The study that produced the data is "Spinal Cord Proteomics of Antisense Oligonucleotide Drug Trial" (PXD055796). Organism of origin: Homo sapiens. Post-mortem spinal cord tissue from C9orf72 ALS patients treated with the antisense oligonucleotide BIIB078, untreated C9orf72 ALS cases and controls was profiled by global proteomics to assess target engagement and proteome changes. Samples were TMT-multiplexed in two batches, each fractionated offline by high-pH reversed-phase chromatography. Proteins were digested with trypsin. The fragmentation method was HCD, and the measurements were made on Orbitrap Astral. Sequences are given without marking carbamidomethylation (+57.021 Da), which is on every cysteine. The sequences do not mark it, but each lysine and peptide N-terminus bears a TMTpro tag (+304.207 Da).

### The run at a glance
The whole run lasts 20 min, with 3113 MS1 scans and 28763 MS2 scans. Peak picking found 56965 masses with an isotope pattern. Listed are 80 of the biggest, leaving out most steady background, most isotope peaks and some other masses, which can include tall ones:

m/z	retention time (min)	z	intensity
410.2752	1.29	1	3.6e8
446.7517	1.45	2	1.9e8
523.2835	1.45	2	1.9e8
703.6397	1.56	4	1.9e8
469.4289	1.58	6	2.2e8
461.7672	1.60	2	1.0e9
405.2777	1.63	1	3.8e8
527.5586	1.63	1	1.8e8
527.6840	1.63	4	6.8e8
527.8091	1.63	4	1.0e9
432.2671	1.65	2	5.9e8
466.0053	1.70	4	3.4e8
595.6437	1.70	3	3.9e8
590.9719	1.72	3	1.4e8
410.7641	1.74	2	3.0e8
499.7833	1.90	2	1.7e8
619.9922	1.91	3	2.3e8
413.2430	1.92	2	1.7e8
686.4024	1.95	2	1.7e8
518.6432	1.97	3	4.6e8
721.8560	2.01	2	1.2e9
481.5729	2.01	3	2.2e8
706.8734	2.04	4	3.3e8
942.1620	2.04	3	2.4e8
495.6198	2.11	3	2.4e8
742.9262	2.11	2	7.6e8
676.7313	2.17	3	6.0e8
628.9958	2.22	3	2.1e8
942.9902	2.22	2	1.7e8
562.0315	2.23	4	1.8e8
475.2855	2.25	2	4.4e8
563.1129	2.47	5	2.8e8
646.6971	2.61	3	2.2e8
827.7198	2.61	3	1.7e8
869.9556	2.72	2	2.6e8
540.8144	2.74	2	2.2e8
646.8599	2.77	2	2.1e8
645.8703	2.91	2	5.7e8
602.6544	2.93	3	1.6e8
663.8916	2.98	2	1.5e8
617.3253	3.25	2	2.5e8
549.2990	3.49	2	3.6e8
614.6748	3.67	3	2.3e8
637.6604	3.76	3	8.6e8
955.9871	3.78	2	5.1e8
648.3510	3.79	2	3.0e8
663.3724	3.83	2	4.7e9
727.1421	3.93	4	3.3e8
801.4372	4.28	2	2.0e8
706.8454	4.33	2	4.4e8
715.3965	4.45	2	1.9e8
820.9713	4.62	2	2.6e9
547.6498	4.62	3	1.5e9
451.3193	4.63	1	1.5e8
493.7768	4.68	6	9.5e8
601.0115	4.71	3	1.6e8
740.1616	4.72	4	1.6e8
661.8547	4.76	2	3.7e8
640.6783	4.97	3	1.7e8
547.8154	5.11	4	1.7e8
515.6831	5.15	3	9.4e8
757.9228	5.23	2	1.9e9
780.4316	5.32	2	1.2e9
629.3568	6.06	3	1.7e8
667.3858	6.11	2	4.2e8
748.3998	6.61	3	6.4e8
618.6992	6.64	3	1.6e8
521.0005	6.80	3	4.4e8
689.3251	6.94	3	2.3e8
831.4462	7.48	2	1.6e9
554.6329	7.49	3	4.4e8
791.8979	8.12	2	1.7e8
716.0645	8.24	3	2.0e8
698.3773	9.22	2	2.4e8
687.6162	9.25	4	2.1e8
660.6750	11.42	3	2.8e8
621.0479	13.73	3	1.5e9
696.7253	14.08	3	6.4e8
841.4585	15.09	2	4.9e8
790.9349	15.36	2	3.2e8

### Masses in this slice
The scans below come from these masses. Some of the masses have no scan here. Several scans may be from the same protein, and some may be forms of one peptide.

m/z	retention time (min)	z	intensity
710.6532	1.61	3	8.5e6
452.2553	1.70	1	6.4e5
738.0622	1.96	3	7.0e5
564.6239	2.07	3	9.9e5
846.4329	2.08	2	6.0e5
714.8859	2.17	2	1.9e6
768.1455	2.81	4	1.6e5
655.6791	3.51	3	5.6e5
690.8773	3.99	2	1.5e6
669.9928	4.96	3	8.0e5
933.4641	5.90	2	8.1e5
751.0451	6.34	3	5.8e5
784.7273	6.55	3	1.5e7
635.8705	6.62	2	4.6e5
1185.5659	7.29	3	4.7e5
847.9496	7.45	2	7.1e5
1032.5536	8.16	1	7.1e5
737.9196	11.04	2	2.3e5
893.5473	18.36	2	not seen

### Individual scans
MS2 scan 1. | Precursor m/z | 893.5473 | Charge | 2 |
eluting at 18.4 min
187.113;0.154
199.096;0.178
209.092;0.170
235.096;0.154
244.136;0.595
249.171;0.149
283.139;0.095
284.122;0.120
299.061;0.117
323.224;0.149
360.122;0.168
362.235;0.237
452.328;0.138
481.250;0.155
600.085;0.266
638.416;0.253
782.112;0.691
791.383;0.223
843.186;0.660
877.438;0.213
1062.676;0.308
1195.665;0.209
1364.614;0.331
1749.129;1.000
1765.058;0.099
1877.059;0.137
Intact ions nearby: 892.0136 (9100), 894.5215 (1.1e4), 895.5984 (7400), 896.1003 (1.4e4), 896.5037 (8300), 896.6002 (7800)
First choice: no confident match

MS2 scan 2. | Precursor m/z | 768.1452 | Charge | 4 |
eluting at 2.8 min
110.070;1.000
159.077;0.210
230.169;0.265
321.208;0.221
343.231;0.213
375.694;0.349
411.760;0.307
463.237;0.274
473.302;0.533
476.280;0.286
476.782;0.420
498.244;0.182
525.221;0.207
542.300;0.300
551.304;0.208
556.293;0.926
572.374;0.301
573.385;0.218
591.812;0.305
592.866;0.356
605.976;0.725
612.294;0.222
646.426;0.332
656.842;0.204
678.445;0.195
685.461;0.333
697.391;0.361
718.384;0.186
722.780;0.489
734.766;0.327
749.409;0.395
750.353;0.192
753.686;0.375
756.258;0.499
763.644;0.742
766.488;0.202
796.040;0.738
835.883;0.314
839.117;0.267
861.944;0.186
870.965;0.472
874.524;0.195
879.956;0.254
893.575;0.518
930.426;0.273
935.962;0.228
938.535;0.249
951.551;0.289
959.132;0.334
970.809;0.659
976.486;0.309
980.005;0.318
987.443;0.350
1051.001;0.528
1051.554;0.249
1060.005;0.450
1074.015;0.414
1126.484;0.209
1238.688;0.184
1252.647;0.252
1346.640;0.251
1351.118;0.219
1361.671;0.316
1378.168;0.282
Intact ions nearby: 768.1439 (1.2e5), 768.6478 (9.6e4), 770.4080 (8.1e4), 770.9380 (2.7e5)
First choice: PAVIHECAEEDDSENGEKK, very strong
Protein: Ankyrin-2 (ANK2, Q01484)
Annotated peaks: 110.070 (immonium H), 411.760 (b5^2+), 473.302 (b2), 476.280 (b6^2+), 556.293 (b7^2+), 572.374 (b3), 591.812 (b8^2+), 685.461 (b4), 749.409 (y8-NH3^2+), 763.644 (prec-H2O^4+), 835.883 (b12^2+), 870.965 (y10-H2O^2+), 879.956 (y10^2+), 935.962 (y11-NH3^2+), 951.551 (b6), 980.005 (y12^2+), 1051.001 (y13-H2O^2+), 1060.005 (y13^2+)

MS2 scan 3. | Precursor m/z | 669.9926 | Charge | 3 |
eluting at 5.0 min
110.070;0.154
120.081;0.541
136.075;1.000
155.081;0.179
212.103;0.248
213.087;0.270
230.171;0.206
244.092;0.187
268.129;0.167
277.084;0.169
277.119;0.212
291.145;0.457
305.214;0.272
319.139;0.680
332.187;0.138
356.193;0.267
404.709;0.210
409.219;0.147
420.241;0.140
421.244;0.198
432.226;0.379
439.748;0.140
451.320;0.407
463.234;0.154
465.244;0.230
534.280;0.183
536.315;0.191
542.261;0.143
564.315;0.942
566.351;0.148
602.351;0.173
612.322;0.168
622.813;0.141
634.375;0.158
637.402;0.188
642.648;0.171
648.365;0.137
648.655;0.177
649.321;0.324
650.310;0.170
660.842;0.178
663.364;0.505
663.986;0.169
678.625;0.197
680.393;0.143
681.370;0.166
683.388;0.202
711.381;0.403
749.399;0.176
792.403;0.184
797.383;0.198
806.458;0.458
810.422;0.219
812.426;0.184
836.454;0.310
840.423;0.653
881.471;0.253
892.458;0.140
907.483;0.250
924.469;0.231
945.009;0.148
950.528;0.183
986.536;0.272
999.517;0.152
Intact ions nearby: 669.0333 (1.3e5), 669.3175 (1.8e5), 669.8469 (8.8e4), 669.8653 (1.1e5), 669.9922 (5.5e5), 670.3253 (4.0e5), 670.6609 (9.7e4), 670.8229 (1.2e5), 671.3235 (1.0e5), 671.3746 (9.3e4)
First choice: CVFEM[Oxidation]PNEN[Deamidated]DK, weak / CVFEM[Oxidation]PN[Deamidated]ENDK, very weak / CVFEMP[Oxidation]NEN[Deamidated]DK, very weak
Protein: Vesicle-associated membrane protein-associated protein A (VAPA, Q9P0L0)
Annotated peaks (best match): 120.081 (immonium F), 305.214 (whole tag), 332.187 (y3-H2O^2+), 451.320 (y1), 465.244 (b1), 536.315 (a2), 564.315 (b2), 566.351 (y2), 648.655 (prec-CH4SO^3+), 663.364 (y3-H2O), 663.986 (prec-H2O^3+), 681.370 (y3), 683.388 (a3), 711.381 (b3), 792.403 (y4-H2O), 810.422 (y4), 812.426 (a4), 840.423 (b4), 924.469 (y5)

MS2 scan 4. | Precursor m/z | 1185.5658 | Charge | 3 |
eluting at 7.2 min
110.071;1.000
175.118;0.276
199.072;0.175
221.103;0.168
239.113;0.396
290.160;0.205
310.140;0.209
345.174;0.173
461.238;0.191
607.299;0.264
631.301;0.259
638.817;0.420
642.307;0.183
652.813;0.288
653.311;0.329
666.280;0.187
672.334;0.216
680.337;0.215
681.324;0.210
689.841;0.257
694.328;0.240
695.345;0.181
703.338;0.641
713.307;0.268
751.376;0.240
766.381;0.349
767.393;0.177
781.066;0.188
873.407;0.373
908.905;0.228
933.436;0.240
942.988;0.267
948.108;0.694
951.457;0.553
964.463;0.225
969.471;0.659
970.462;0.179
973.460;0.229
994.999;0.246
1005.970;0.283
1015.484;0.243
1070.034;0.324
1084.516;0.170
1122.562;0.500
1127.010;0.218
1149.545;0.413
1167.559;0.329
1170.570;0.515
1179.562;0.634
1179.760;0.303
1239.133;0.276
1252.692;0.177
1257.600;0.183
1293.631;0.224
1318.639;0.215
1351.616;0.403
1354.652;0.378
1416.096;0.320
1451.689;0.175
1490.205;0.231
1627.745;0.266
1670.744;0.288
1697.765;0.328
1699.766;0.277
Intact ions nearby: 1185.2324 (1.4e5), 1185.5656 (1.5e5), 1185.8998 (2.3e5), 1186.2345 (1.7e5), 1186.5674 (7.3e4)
First choice: SASACSTPTHTPQDSLTGVGGDVQEAFAQSSR via the M+1 peak, strong
Protein: Dystrobrevin alpha (DTNA, Q9Y4J8)
Annotated peaks: 110.071 (immonium H), 175.118 (y1), 642.307 (int(PQDSLT)), 652.813 (b10^2+), 653.311 (b10^2+ M+1), 694.328 (b11-H2O^2+), 695.345 (y6), 703.338 (b11^2+), 766.381 (y7), 873.407 (b14^2+), 951.457 (b7-H2O), 964.463 (b16-H2O^2+), 969.471 (b7), 973.460 (b16^2+), 1015.484 (b17-NH3^2+), 1122.562 (y10), 1149.545 (b9-H2O), 1167.559 (b9), 1179.562 (prec-NH3^3+), 1257.600 (b23-NH3^2+), 1351.616 (y13)

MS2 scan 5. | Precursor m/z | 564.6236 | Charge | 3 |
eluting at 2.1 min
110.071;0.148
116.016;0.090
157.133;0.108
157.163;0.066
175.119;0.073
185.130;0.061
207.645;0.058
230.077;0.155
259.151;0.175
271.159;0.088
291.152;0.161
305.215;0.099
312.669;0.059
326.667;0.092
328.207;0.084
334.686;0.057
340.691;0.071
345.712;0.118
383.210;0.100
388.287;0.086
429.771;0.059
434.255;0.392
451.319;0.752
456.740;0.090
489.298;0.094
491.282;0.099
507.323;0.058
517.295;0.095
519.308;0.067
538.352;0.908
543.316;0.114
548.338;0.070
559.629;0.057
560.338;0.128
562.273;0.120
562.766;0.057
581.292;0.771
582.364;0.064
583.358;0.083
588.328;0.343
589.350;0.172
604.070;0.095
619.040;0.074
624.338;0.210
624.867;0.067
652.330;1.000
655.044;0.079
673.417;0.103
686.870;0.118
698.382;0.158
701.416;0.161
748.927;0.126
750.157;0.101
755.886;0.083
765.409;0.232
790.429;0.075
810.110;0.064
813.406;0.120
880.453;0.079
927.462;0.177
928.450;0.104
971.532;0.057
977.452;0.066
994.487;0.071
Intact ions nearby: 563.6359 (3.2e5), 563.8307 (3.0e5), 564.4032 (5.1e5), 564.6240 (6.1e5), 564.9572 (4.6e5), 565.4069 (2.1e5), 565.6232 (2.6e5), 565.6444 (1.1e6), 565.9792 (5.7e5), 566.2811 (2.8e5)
First choice: EM[Oxidation]AINDCSK, very strong
Protein: Tetratricopeptide repeat protein 1 (TTC1, Q99614)
Annotated peaks: 157.133 (int(AI-CO)), 185.130 (int(AI)), 230.077 (int(ND)), 305.215 (whole tag), 340.691 (y3-H2O^2+), 434.255 (b1), 451.319 (y1), 517.295 (b2-CH4SO), 538.352 (y2), 581.292 (b2), 588.328 (b3-CH4SO), 624.338 (a3), 652.330 (b3), 698.382 (y3), 701.416 (b4-CH4SO), 765.409 (b4), 813.406 (y4), 927.462 (y5), 977.452 (b6-NH3), 994.487 (b6)

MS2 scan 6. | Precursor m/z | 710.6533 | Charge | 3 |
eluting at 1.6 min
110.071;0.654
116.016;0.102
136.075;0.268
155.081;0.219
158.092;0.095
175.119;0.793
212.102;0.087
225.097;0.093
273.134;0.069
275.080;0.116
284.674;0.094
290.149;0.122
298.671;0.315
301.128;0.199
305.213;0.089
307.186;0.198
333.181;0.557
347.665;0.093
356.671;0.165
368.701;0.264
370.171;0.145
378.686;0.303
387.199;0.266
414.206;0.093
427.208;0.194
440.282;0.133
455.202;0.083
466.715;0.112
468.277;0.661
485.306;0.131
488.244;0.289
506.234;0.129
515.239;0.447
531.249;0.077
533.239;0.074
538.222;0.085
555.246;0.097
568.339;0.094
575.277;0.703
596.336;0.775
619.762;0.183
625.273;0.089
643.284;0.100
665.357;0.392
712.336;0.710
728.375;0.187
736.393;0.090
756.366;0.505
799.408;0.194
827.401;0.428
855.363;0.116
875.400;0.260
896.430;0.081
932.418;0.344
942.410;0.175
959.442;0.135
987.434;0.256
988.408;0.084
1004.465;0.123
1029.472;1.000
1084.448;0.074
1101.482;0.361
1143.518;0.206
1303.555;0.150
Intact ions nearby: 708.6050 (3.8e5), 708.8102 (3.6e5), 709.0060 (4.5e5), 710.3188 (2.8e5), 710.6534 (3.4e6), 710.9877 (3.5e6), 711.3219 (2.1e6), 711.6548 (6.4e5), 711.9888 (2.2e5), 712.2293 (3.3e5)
First choice: YQCACNPGYHSTPDR, very strong
Protein: Fibrillin-1 (FBN1, P35555)
Annotated peaks: 110.071 (immonium H), 136.075 (immonium Y), 155.081 (int(PG)), 158.092 (y1-NH3), 175.119 (y1), 212.102 (int(NP)), 225.097 (int(HS)), 273.134 (int(YH-CO)), 275.080 (int(CN)), 290.149 (y2), 301.128 (int(YH)), 305.213 (whole tag), 347.665 (y6-H2O^2+), 356.671 (y6^2+), 370.171 (y3-NH3), 387.199 (y3), 440.282 (a1), 455.202 (int(PGYH)), 466.715 (y8^2+), 468.277 (b1), 488.244 (y4), 506.234 (y9-H2O^2+), 515.239 (y9^2+), 568.339 (a2), 575.277 (y5), 596.336 (b2), 643.284 (int(PGYHST)), 712.336 (y6), 728.375 (a3), 756.366 (b3), 799.408 (a4), 827.401 (b4), 875.400 (y7), 932.418 (y8), 959.442 (a5), 987.434 (b5), 1029.472 (y9), 1084.448 (b6-NH3), 1101.482 (b6), 1143.518 (y10), 1303.555 (y11)

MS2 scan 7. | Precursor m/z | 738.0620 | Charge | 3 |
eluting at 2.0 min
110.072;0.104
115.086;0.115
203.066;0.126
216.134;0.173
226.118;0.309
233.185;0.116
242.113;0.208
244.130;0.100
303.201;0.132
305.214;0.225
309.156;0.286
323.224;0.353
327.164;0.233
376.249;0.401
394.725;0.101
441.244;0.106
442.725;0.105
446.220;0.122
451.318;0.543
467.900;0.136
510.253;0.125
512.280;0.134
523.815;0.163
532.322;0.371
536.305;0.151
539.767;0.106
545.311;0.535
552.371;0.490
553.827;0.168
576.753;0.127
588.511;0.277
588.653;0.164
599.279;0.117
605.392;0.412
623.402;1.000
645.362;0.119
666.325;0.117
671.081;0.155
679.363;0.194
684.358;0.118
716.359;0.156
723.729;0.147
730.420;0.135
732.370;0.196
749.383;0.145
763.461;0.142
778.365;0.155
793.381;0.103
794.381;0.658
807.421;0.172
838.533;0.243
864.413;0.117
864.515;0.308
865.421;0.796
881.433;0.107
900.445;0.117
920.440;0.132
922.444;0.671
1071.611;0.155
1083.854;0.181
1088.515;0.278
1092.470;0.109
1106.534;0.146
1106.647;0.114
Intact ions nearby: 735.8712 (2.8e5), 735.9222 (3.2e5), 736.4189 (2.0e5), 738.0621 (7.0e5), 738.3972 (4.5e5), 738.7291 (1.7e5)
First choice: ASSEDAGPSPQTR[Deamidated]ATK, strong
Protein: Sickle tail protein homolog (KIAA1217, Q5T5P2)
Annotated peaks: 226.118 (int(PQ)), 242.113 (int(GPS)), 303.201 (y3-H2O^2+), 305.214 (whole tag), 309.156 (int(PQT-H2O)), 327.164 (int(PQT)), 376.249 (b1), 451.318 (y1), 545.311 (y7-NH3^2+), 552.371 (y2), 553.827 (y7^2+), 605.392 (y3-H2O), 623.402 (y3), 679.363 (b4), 763.461 (y4-NH3), 794.381 (b5), 864.515 (y5-NH3), 865.421 (b6), 881.433 (b15^2+), 922.444 (b7), 1088.515 (b9-H2O), 1106.534 (b9), 1106.647 (y7)

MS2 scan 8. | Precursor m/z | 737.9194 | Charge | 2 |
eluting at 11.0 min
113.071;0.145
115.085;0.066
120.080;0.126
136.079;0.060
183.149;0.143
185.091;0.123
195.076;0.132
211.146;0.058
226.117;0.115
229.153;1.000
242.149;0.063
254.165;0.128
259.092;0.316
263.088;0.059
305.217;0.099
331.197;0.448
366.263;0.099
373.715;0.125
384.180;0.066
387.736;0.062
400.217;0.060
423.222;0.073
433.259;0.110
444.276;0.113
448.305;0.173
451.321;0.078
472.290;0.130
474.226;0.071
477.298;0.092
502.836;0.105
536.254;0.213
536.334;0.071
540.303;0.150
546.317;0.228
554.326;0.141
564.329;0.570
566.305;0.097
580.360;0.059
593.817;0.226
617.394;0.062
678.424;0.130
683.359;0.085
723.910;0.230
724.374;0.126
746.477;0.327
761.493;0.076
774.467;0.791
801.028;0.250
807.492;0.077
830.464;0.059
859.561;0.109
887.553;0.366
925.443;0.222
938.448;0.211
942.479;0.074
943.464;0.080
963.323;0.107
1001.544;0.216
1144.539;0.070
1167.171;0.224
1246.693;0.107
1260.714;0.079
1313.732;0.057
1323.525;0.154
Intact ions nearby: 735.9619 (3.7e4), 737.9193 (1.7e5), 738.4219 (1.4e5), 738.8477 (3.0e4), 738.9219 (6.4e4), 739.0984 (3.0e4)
First choice: ATSPLIEETPI, very strong
Protein: Ankyrin-2 (ANK2, Q01484)
Annotated peaks: 211.146 (y2-H2O), 229.153 (y2), 305.217 (whole tag), 477.298 (b2), 536.334 (a3), 546.317 (b3-H2O), 564.329 (b3), 683.359 (y6-H2O), 746.477 (a5), 774.467 (b5), 859.561 (a6), 887.553 (b6), 1246.693 (b9)

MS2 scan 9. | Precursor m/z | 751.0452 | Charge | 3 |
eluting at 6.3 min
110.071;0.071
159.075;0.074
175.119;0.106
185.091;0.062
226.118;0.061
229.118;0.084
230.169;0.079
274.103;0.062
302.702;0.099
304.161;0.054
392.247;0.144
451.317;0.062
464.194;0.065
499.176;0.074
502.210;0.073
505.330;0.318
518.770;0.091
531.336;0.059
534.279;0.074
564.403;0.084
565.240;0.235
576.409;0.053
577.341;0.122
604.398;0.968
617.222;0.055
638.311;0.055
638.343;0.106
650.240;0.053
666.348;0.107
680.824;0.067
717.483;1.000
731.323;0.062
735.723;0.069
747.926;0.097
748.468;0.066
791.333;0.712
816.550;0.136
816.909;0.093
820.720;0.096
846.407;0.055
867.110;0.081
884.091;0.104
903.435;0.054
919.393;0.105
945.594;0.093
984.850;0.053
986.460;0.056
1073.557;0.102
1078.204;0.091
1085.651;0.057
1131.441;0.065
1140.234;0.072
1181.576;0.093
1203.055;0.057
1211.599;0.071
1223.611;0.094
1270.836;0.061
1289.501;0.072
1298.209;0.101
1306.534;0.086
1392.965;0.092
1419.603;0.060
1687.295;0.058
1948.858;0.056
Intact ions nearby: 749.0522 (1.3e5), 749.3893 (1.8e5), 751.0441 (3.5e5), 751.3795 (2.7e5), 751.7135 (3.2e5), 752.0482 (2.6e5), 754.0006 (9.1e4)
First choice: SLVIVESADNQPETCER, very strong
Protein: Ankyrin-2 (ANK2, Q01484)
Annotated peaks: 159.075 (int(SA)), 175.119 (y1), 226.118 (int(QP)), 229.118 (int(VE)), 274.103 (int(SAD)), 304.161 (y2), 392.247 (b1), 464.194 (y3), 505.330 (b2), 565.240 (y4), 576.409 (a3), 604.398 (b3), 617.222 (int(PETCE)), 717.483 (b4), 791.333 (y6), 816.550 (b5), 919.393 (y7), 945.594 (b6), 1085.651 (b8-H2O), 1131.441 (y9-NH3), 1289.501 (y11-NH3), 1306.534 (y11)

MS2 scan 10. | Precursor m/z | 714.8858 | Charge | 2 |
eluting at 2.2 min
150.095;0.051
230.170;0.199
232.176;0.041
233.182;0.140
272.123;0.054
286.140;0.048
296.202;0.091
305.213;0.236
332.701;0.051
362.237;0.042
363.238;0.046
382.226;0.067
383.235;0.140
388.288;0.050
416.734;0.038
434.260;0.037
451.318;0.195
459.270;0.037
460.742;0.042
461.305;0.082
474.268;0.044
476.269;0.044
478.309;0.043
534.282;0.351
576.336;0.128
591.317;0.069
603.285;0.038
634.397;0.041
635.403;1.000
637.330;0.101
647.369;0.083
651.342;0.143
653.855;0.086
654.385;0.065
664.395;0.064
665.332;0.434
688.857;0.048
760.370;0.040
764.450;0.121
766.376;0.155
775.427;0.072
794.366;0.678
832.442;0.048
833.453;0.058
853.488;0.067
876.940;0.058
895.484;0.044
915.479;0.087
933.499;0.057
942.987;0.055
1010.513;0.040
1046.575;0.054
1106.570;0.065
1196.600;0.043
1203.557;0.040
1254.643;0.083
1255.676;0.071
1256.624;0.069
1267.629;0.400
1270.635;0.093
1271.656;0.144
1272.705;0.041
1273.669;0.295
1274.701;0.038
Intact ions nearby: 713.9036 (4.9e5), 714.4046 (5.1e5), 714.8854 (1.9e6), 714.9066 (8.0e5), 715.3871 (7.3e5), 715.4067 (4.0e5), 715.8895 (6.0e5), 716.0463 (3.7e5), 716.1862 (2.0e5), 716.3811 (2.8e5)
First choice: NDMEPSK, strong
Protein: Vesicle-associated membrane protein-associated protein A (VAPA, Q9P0L0)
Annotated peaks: 305.213 (whole tag), 451.318 (y1), 534.282 (b2), 635.403 (y3), 637.330 (a3), 665.332 (b3), 764.450 (y4), 766.376 (a4), 794.366 (b4), 895.484 (y5), 1010.513 (y6)

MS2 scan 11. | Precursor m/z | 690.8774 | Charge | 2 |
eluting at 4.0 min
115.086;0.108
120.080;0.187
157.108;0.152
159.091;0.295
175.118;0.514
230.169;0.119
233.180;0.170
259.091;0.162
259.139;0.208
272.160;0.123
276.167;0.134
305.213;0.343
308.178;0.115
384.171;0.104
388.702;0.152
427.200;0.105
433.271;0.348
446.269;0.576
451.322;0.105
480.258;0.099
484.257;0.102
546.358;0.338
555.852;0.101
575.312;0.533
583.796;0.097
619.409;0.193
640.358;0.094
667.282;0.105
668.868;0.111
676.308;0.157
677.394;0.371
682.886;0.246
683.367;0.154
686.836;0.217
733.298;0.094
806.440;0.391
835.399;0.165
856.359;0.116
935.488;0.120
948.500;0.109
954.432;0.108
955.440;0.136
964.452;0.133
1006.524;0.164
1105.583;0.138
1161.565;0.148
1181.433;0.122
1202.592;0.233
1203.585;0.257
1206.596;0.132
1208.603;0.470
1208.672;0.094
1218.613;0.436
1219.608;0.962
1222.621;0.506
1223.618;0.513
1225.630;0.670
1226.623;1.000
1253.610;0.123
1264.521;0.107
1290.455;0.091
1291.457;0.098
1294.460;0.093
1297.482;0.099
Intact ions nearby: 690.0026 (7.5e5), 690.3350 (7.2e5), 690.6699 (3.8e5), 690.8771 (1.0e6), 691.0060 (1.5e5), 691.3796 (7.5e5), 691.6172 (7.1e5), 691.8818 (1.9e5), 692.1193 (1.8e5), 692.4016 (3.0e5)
First choice: QIMEEAVTR, very strong
Protein: Small G protein signaling modulator 1 (SGSM1, Q2NKQ1) (or a close relative)
Annotated peaks: 157.108 (y1-H2O), 175.118 (y1), 259.139 (y2-NH3), 272.160 (int(AVT)), 276.167 (y2), 305.213 (whole tag), 433.271 (b1), 446.269 (y4), 546.358 (b2), 575.312 (y5), 677.394 (b3), 806.440 (b4), 835.399 (y7), 935.488 (b5), 948.500 (y8), 1006.524 (b6), 1105.583 (b7)

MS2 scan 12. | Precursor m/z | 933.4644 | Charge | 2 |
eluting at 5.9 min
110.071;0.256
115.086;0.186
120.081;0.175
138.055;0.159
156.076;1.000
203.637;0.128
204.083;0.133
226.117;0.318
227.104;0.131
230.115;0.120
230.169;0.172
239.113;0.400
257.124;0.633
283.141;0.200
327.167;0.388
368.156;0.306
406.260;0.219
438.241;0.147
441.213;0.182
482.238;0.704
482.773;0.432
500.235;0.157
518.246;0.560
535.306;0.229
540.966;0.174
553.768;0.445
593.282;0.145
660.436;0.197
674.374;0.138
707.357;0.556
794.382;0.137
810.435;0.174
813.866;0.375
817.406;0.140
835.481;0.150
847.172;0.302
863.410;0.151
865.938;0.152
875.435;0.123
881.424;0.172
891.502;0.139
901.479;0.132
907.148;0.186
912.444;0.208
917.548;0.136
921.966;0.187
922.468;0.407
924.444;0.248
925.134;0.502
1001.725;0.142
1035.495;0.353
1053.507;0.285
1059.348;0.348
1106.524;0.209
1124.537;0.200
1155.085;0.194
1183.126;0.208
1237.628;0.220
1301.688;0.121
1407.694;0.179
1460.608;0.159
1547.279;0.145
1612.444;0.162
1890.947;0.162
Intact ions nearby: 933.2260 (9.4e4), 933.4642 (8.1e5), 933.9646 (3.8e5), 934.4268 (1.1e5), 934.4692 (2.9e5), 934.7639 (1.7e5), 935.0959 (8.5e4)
First choice: TEGDSSATALFPQTH, very strong
Protein: Ankyrin-2 (ANK2, Q01484)
Annotated peaks: 110.071 (immonium H), 120.081 (immonium F), 156.076 (y1), 230.115 (int(QT)), 239.113 (y2-H2O), 257.124 (y2), 327.167 (int(PQT)), 368.156 (y3-NH3), 406.260 (b1), 482.238 (y4), 535.306 (b2), 707.357 (b4), 794.382 (b5), 863.410 (b6-H2O), 881.424 (b6), 924.444 (prec-H2O^2+), 1035.495 (b8-H2O), 1053.507 (b8), 1106.524 (b9-H2O), 1124.537 (b9), 1237.628 (b10)

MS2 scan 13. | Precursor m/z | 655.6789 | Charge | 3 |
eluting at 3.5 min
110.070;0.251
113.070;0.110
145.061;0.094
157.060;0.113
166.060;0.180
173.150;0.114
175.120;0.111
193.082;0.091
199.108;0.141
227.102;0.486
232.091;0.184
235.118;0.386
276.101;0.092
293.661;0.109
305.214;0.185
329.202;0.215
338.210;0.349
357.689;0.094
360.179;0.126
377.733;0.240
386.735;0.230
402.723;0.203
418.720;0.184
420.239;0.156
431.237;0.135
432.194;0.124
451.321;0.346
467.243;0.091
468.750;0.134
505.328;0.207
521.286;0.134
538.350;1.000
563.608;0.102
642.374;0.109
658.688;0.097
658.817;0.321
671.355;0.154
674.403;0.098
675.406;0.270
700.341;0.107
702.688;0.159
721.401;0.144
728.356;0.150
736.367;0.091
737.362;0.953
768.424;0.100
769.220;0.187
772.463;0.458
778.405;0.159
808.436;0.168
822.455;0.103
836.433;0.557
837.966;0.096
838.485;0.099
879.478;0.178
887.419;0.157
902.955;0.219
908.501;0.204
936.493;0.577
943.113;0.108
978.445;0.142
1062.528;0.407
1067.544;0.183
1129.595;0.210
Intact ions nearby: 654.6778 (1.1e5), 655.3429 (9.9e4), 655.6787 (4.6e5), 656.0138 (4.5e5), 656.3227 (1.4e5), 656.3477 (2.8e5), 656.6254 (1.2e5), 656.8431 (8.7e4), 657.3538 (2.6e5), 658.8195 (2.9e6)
First choice: DTTDVPEMPHSK, very strong
Protein: Tyrosine-protein kinase ABL1 (ABL1, P00519)
Annotated peaks: 110.070 (immonium H), 199.108 (int(PE-CO)), 227.102 (int(PE)), 235.118 (int(PH)), 305.214 (whole tag), 329.202 (y3-H2O^2+), 338.210 (y3^2+), 377.733 (y4-H2O^2+), 386.735 (y4^2+), 420.239 (b1), 451.321 (y1), 521.286 (b2), 538.350 (y2), 675.406 (y3), 737.362 (b4), 772.463 (y4), 808.436 (a5), 836.433 (b5), 1062.528 (b7), 1129.595 (y7)

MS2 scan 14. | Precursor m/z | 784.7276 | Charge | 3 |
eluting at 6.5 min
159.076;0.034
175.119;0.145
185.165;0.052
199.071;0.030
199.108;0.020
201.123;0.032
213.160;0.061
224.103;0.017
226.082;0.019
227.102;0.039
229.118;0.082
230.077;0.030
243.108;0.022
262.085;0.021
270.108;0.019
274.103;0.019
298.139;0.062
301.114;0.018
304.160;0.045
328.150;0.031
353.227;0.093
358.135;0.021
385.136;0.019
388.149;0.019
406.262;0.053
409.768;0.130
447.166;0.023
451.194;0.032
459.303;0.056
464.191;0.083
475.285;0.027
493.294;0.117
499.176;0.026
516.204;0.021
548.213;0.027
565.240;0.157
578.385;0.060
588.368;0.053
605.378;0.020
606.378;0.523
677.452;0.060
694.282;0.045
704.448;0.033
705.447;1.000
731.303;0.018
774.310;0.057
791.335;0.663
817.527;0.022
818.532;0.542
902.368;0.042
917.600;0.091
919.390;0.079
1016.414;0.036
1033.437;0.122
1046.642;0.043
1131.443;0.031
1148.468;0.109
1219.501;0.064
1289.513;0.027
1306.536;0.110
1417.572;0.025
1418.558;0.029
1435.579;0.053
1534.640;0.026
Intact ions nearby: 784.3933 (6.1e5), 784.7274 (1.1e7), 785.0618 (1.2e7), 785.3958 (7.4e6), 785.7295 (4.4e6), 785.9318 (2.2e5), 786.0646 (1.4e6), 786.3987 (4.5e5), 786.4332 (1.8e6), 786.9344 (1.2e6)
Relative to scan 9, the neutral mass is about 101.05 Da heavier. Recurring here: scan 9's y1, y2, y3, y4, y6, y7 and y11. Shifted by that mass: that scan's b1 to 493.294 (b2 here), b2 to 606.378 (b3 here), b3 to 705.447 (b4 here), b4 to 818.532 (b5 here), b5 to 917.600 (b6 here).
First choice: TSLVIVESADNQPETCER, very strong
Protein: Ankyrin-2 (ANK2, Q01484)
Annotated peaks: 159.076 (int(SA)), 175.119 (y1), 185.165 (int(LV-CO)), 199.108 (int(PE-CO)), 201.123 (int(SL)), 213.160 (int(LV)), 227.102 (int(PE)), 229.118 (int(VE)), 230.077 (int(DN)), 243.108 (int(NQ)), 262.085 (int(TC)), 274.103 (int(SAD)), 301.114 (int(ADN)), 304.160 (y2), 328.150 (int(PET)), 358.135 (int(DNQ)), 388.149 (int(SADN)), 406.262 (b1), 447.166 (y3-NH3), 451.194 (y7-H2O^2+), 464.191 (y3), 475.285 (b2-H2O), 493.294 (b2), 548.213 (y4-NH3), 565.240 (y4), 578.385 (a3), 588.368 (b3-H2O), 606.378 (b3), 677.452 (a4), 694.282 (y5), 705.447 (b4), 774.310 (y6-NH3), 791.335 (y6), 818.532 (b5), 902.368 (y7-NH3), 917.600 (b6), 919.390 (y7), 1016.414 (y8-NH3), 1033.437 (y8), 1046.642 (b7), 1131.443 (y9-NH3), 1148.468 (y9), 1219.501 (y10), 1289.513 (y11-NH3), 1306.536 (y11), 1417.572 (y12-H2O), 1418.558 (y12-NH3), 1435.579 (y12), 1534.640 (y13)

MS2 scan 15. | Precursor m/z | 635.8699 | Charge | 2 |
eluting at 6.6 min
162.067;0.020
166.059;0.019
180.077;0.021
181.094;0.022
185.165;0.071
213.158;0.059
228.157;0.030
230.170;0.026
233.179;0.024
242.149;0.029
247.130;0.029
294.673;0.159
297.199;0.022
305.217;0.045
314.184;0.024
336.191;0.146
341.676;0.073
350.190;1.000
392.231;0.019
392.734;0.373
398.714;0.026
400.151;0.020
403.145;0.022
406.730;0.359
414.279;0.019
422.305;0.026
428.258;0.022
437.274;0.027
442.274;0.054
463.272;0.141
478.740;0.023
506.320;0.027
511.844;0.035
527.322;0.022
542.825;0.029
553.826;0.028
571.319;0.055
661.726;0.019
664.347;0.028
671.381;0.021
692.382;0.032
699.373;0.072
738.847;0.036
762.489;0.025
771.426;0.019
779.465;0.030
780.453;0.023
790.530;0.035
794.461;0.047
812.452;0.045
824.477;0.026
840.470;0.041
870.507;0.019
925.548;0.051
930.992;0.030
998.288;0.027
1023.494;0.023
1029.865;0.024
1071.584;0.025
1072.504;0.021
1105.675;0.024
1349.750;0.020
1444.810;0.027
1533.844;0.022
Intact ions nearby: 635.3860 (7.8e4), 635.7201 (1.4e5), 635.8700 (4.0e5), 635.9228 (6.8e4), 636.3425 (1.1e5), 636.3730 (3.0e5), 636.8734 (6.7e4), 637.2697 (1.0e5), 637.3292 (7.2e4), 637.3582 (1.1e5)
First choice: HEQILVLD, very strong
Protein: Vesicle-associated membrane protein-associated protein A (VAPA, Q9P0L0)
Annotated peaks: 247.130 (y2), 305.217 (whole tag), 406.730 (b4^2+), 414.279 (a1), 442.274 (b1), 463.272 (b5^2+), 571.319 (b2), 671.381 (a3), 699.373 (b3), 794.461 (b4-H2O), 812.452 (b4), 925.548 (b5)

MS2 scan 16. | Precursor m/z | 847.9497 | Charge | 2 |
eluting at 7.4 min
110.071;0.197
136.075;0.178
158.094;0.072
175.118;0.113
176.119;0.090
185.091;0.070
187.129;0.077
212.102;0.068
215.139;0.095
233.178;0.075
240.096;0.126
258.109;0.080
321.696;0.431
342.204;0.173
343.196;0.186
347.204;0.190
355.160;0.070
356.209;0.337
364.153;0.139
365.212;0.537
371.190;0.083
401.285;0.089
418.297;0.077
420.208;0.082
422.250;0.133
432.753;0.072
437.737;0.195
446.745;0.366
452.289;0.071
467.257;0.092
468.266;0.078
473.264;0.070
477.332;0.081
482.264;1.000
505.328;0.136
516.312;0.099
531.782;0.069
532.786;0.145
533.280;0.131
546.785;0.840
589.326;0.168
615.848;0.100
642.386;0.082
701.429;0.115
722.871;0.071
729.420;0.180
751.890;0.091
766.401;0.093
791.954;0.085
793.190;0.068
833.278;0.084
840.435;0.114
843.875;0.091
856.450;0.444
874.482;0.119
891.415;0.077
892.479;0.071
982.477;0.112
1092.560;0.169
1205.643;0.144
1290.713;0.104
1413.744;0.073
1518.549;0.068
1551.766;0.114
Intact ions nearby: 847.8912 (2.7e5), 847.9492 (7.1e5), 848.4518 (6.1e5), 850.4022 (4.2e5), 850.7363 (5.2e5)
First choice: ISHSYAEIEQTI, very strong
Protein: Ankyrin-2 (ANK2, Q01484)
Annotated peaks: 110.071 (immonium H), 136.075 (immonium Y), 215.139 (y2-H2O), 343.196 (y3-H2O), 371.190 (int(IEQ)), 418.297 (b1), 473.264 (b6-H2O^2+), 477.332 (a2), 482.264 (b6^2+), 505.328 (b2), 546.785 (b7^2+), 642.386 (b3), 722.871 (b10-H2O^2+), 729.420 (b4), 892.479 (b5), 1092.560 (b7), 1205.643 (b8)

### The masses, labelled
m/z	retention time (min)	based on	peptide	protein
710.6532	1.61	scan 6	YQCACNPGYHSTPDR	FBN1
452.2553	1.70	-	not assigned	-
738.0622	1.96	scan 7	ASSEDAGPSPQTR[Deamidated]ATK	KIAA1217
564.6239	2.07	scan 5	EM[Oxidation]AINDCSK	TTC1
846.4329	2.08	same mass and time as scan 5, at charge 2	EM[Oxidation]AINDCSK	TTC1
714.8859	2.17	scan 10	NDMEPSK	VAPA
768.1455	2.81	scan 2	PAVIHECAEEDDSENGEKK	ANK2
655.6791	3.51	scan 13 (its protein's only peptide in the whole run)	DTTDVPEMPHSK	ABL1 (rests on one peptide)
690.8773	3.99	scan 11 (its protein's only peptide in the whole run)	QIMEEAVTR	SGSM1 (or a close relative) (rests on one peptide)
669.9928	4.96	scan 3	CVFEM[Oxidation]PNEN[Deamidated]DK (site uncertain)	VAPA
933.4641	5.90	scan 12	TEGDSSATALFPQTH	ANK2
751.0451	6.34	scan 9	SLVIVESADNQPETCER	ANK2
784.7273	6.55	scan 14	TSLVIVESADNQPETCER	ANK2
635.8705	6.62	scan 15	HEQILVLD	VAPA
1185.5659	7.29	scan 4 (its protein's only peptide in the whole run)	SASACSTPTHTPQDSLTGVGGDVQEAFAQSSR via the M+1 peak	DTNA (rests on one peptide)
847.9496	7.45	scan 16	ISHSYAEIEQTI	ANK2
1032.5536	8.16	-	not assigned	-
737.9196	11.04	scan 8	ATSPLIEETPI	ANK2
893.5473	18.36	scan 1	not assigned	-

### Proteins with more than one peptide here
- Scans 2, 8, 9, 12, 14 and 16: 6 peptides of Ankyrin-2 (ANK2, Q01484). These scans cover residues 1753-1763, 2562-2580, 3660-3671, 3731-3745 and 3844-3861 of its 3957 residues.
- Scans 3, 10 and 15: 3 peptides of Vesicle-associated membrane protein-associated protein A (VAPA, Q9P0L0). These scans cover residues 11-18, 128-138 and 140-146 of its 249 residues.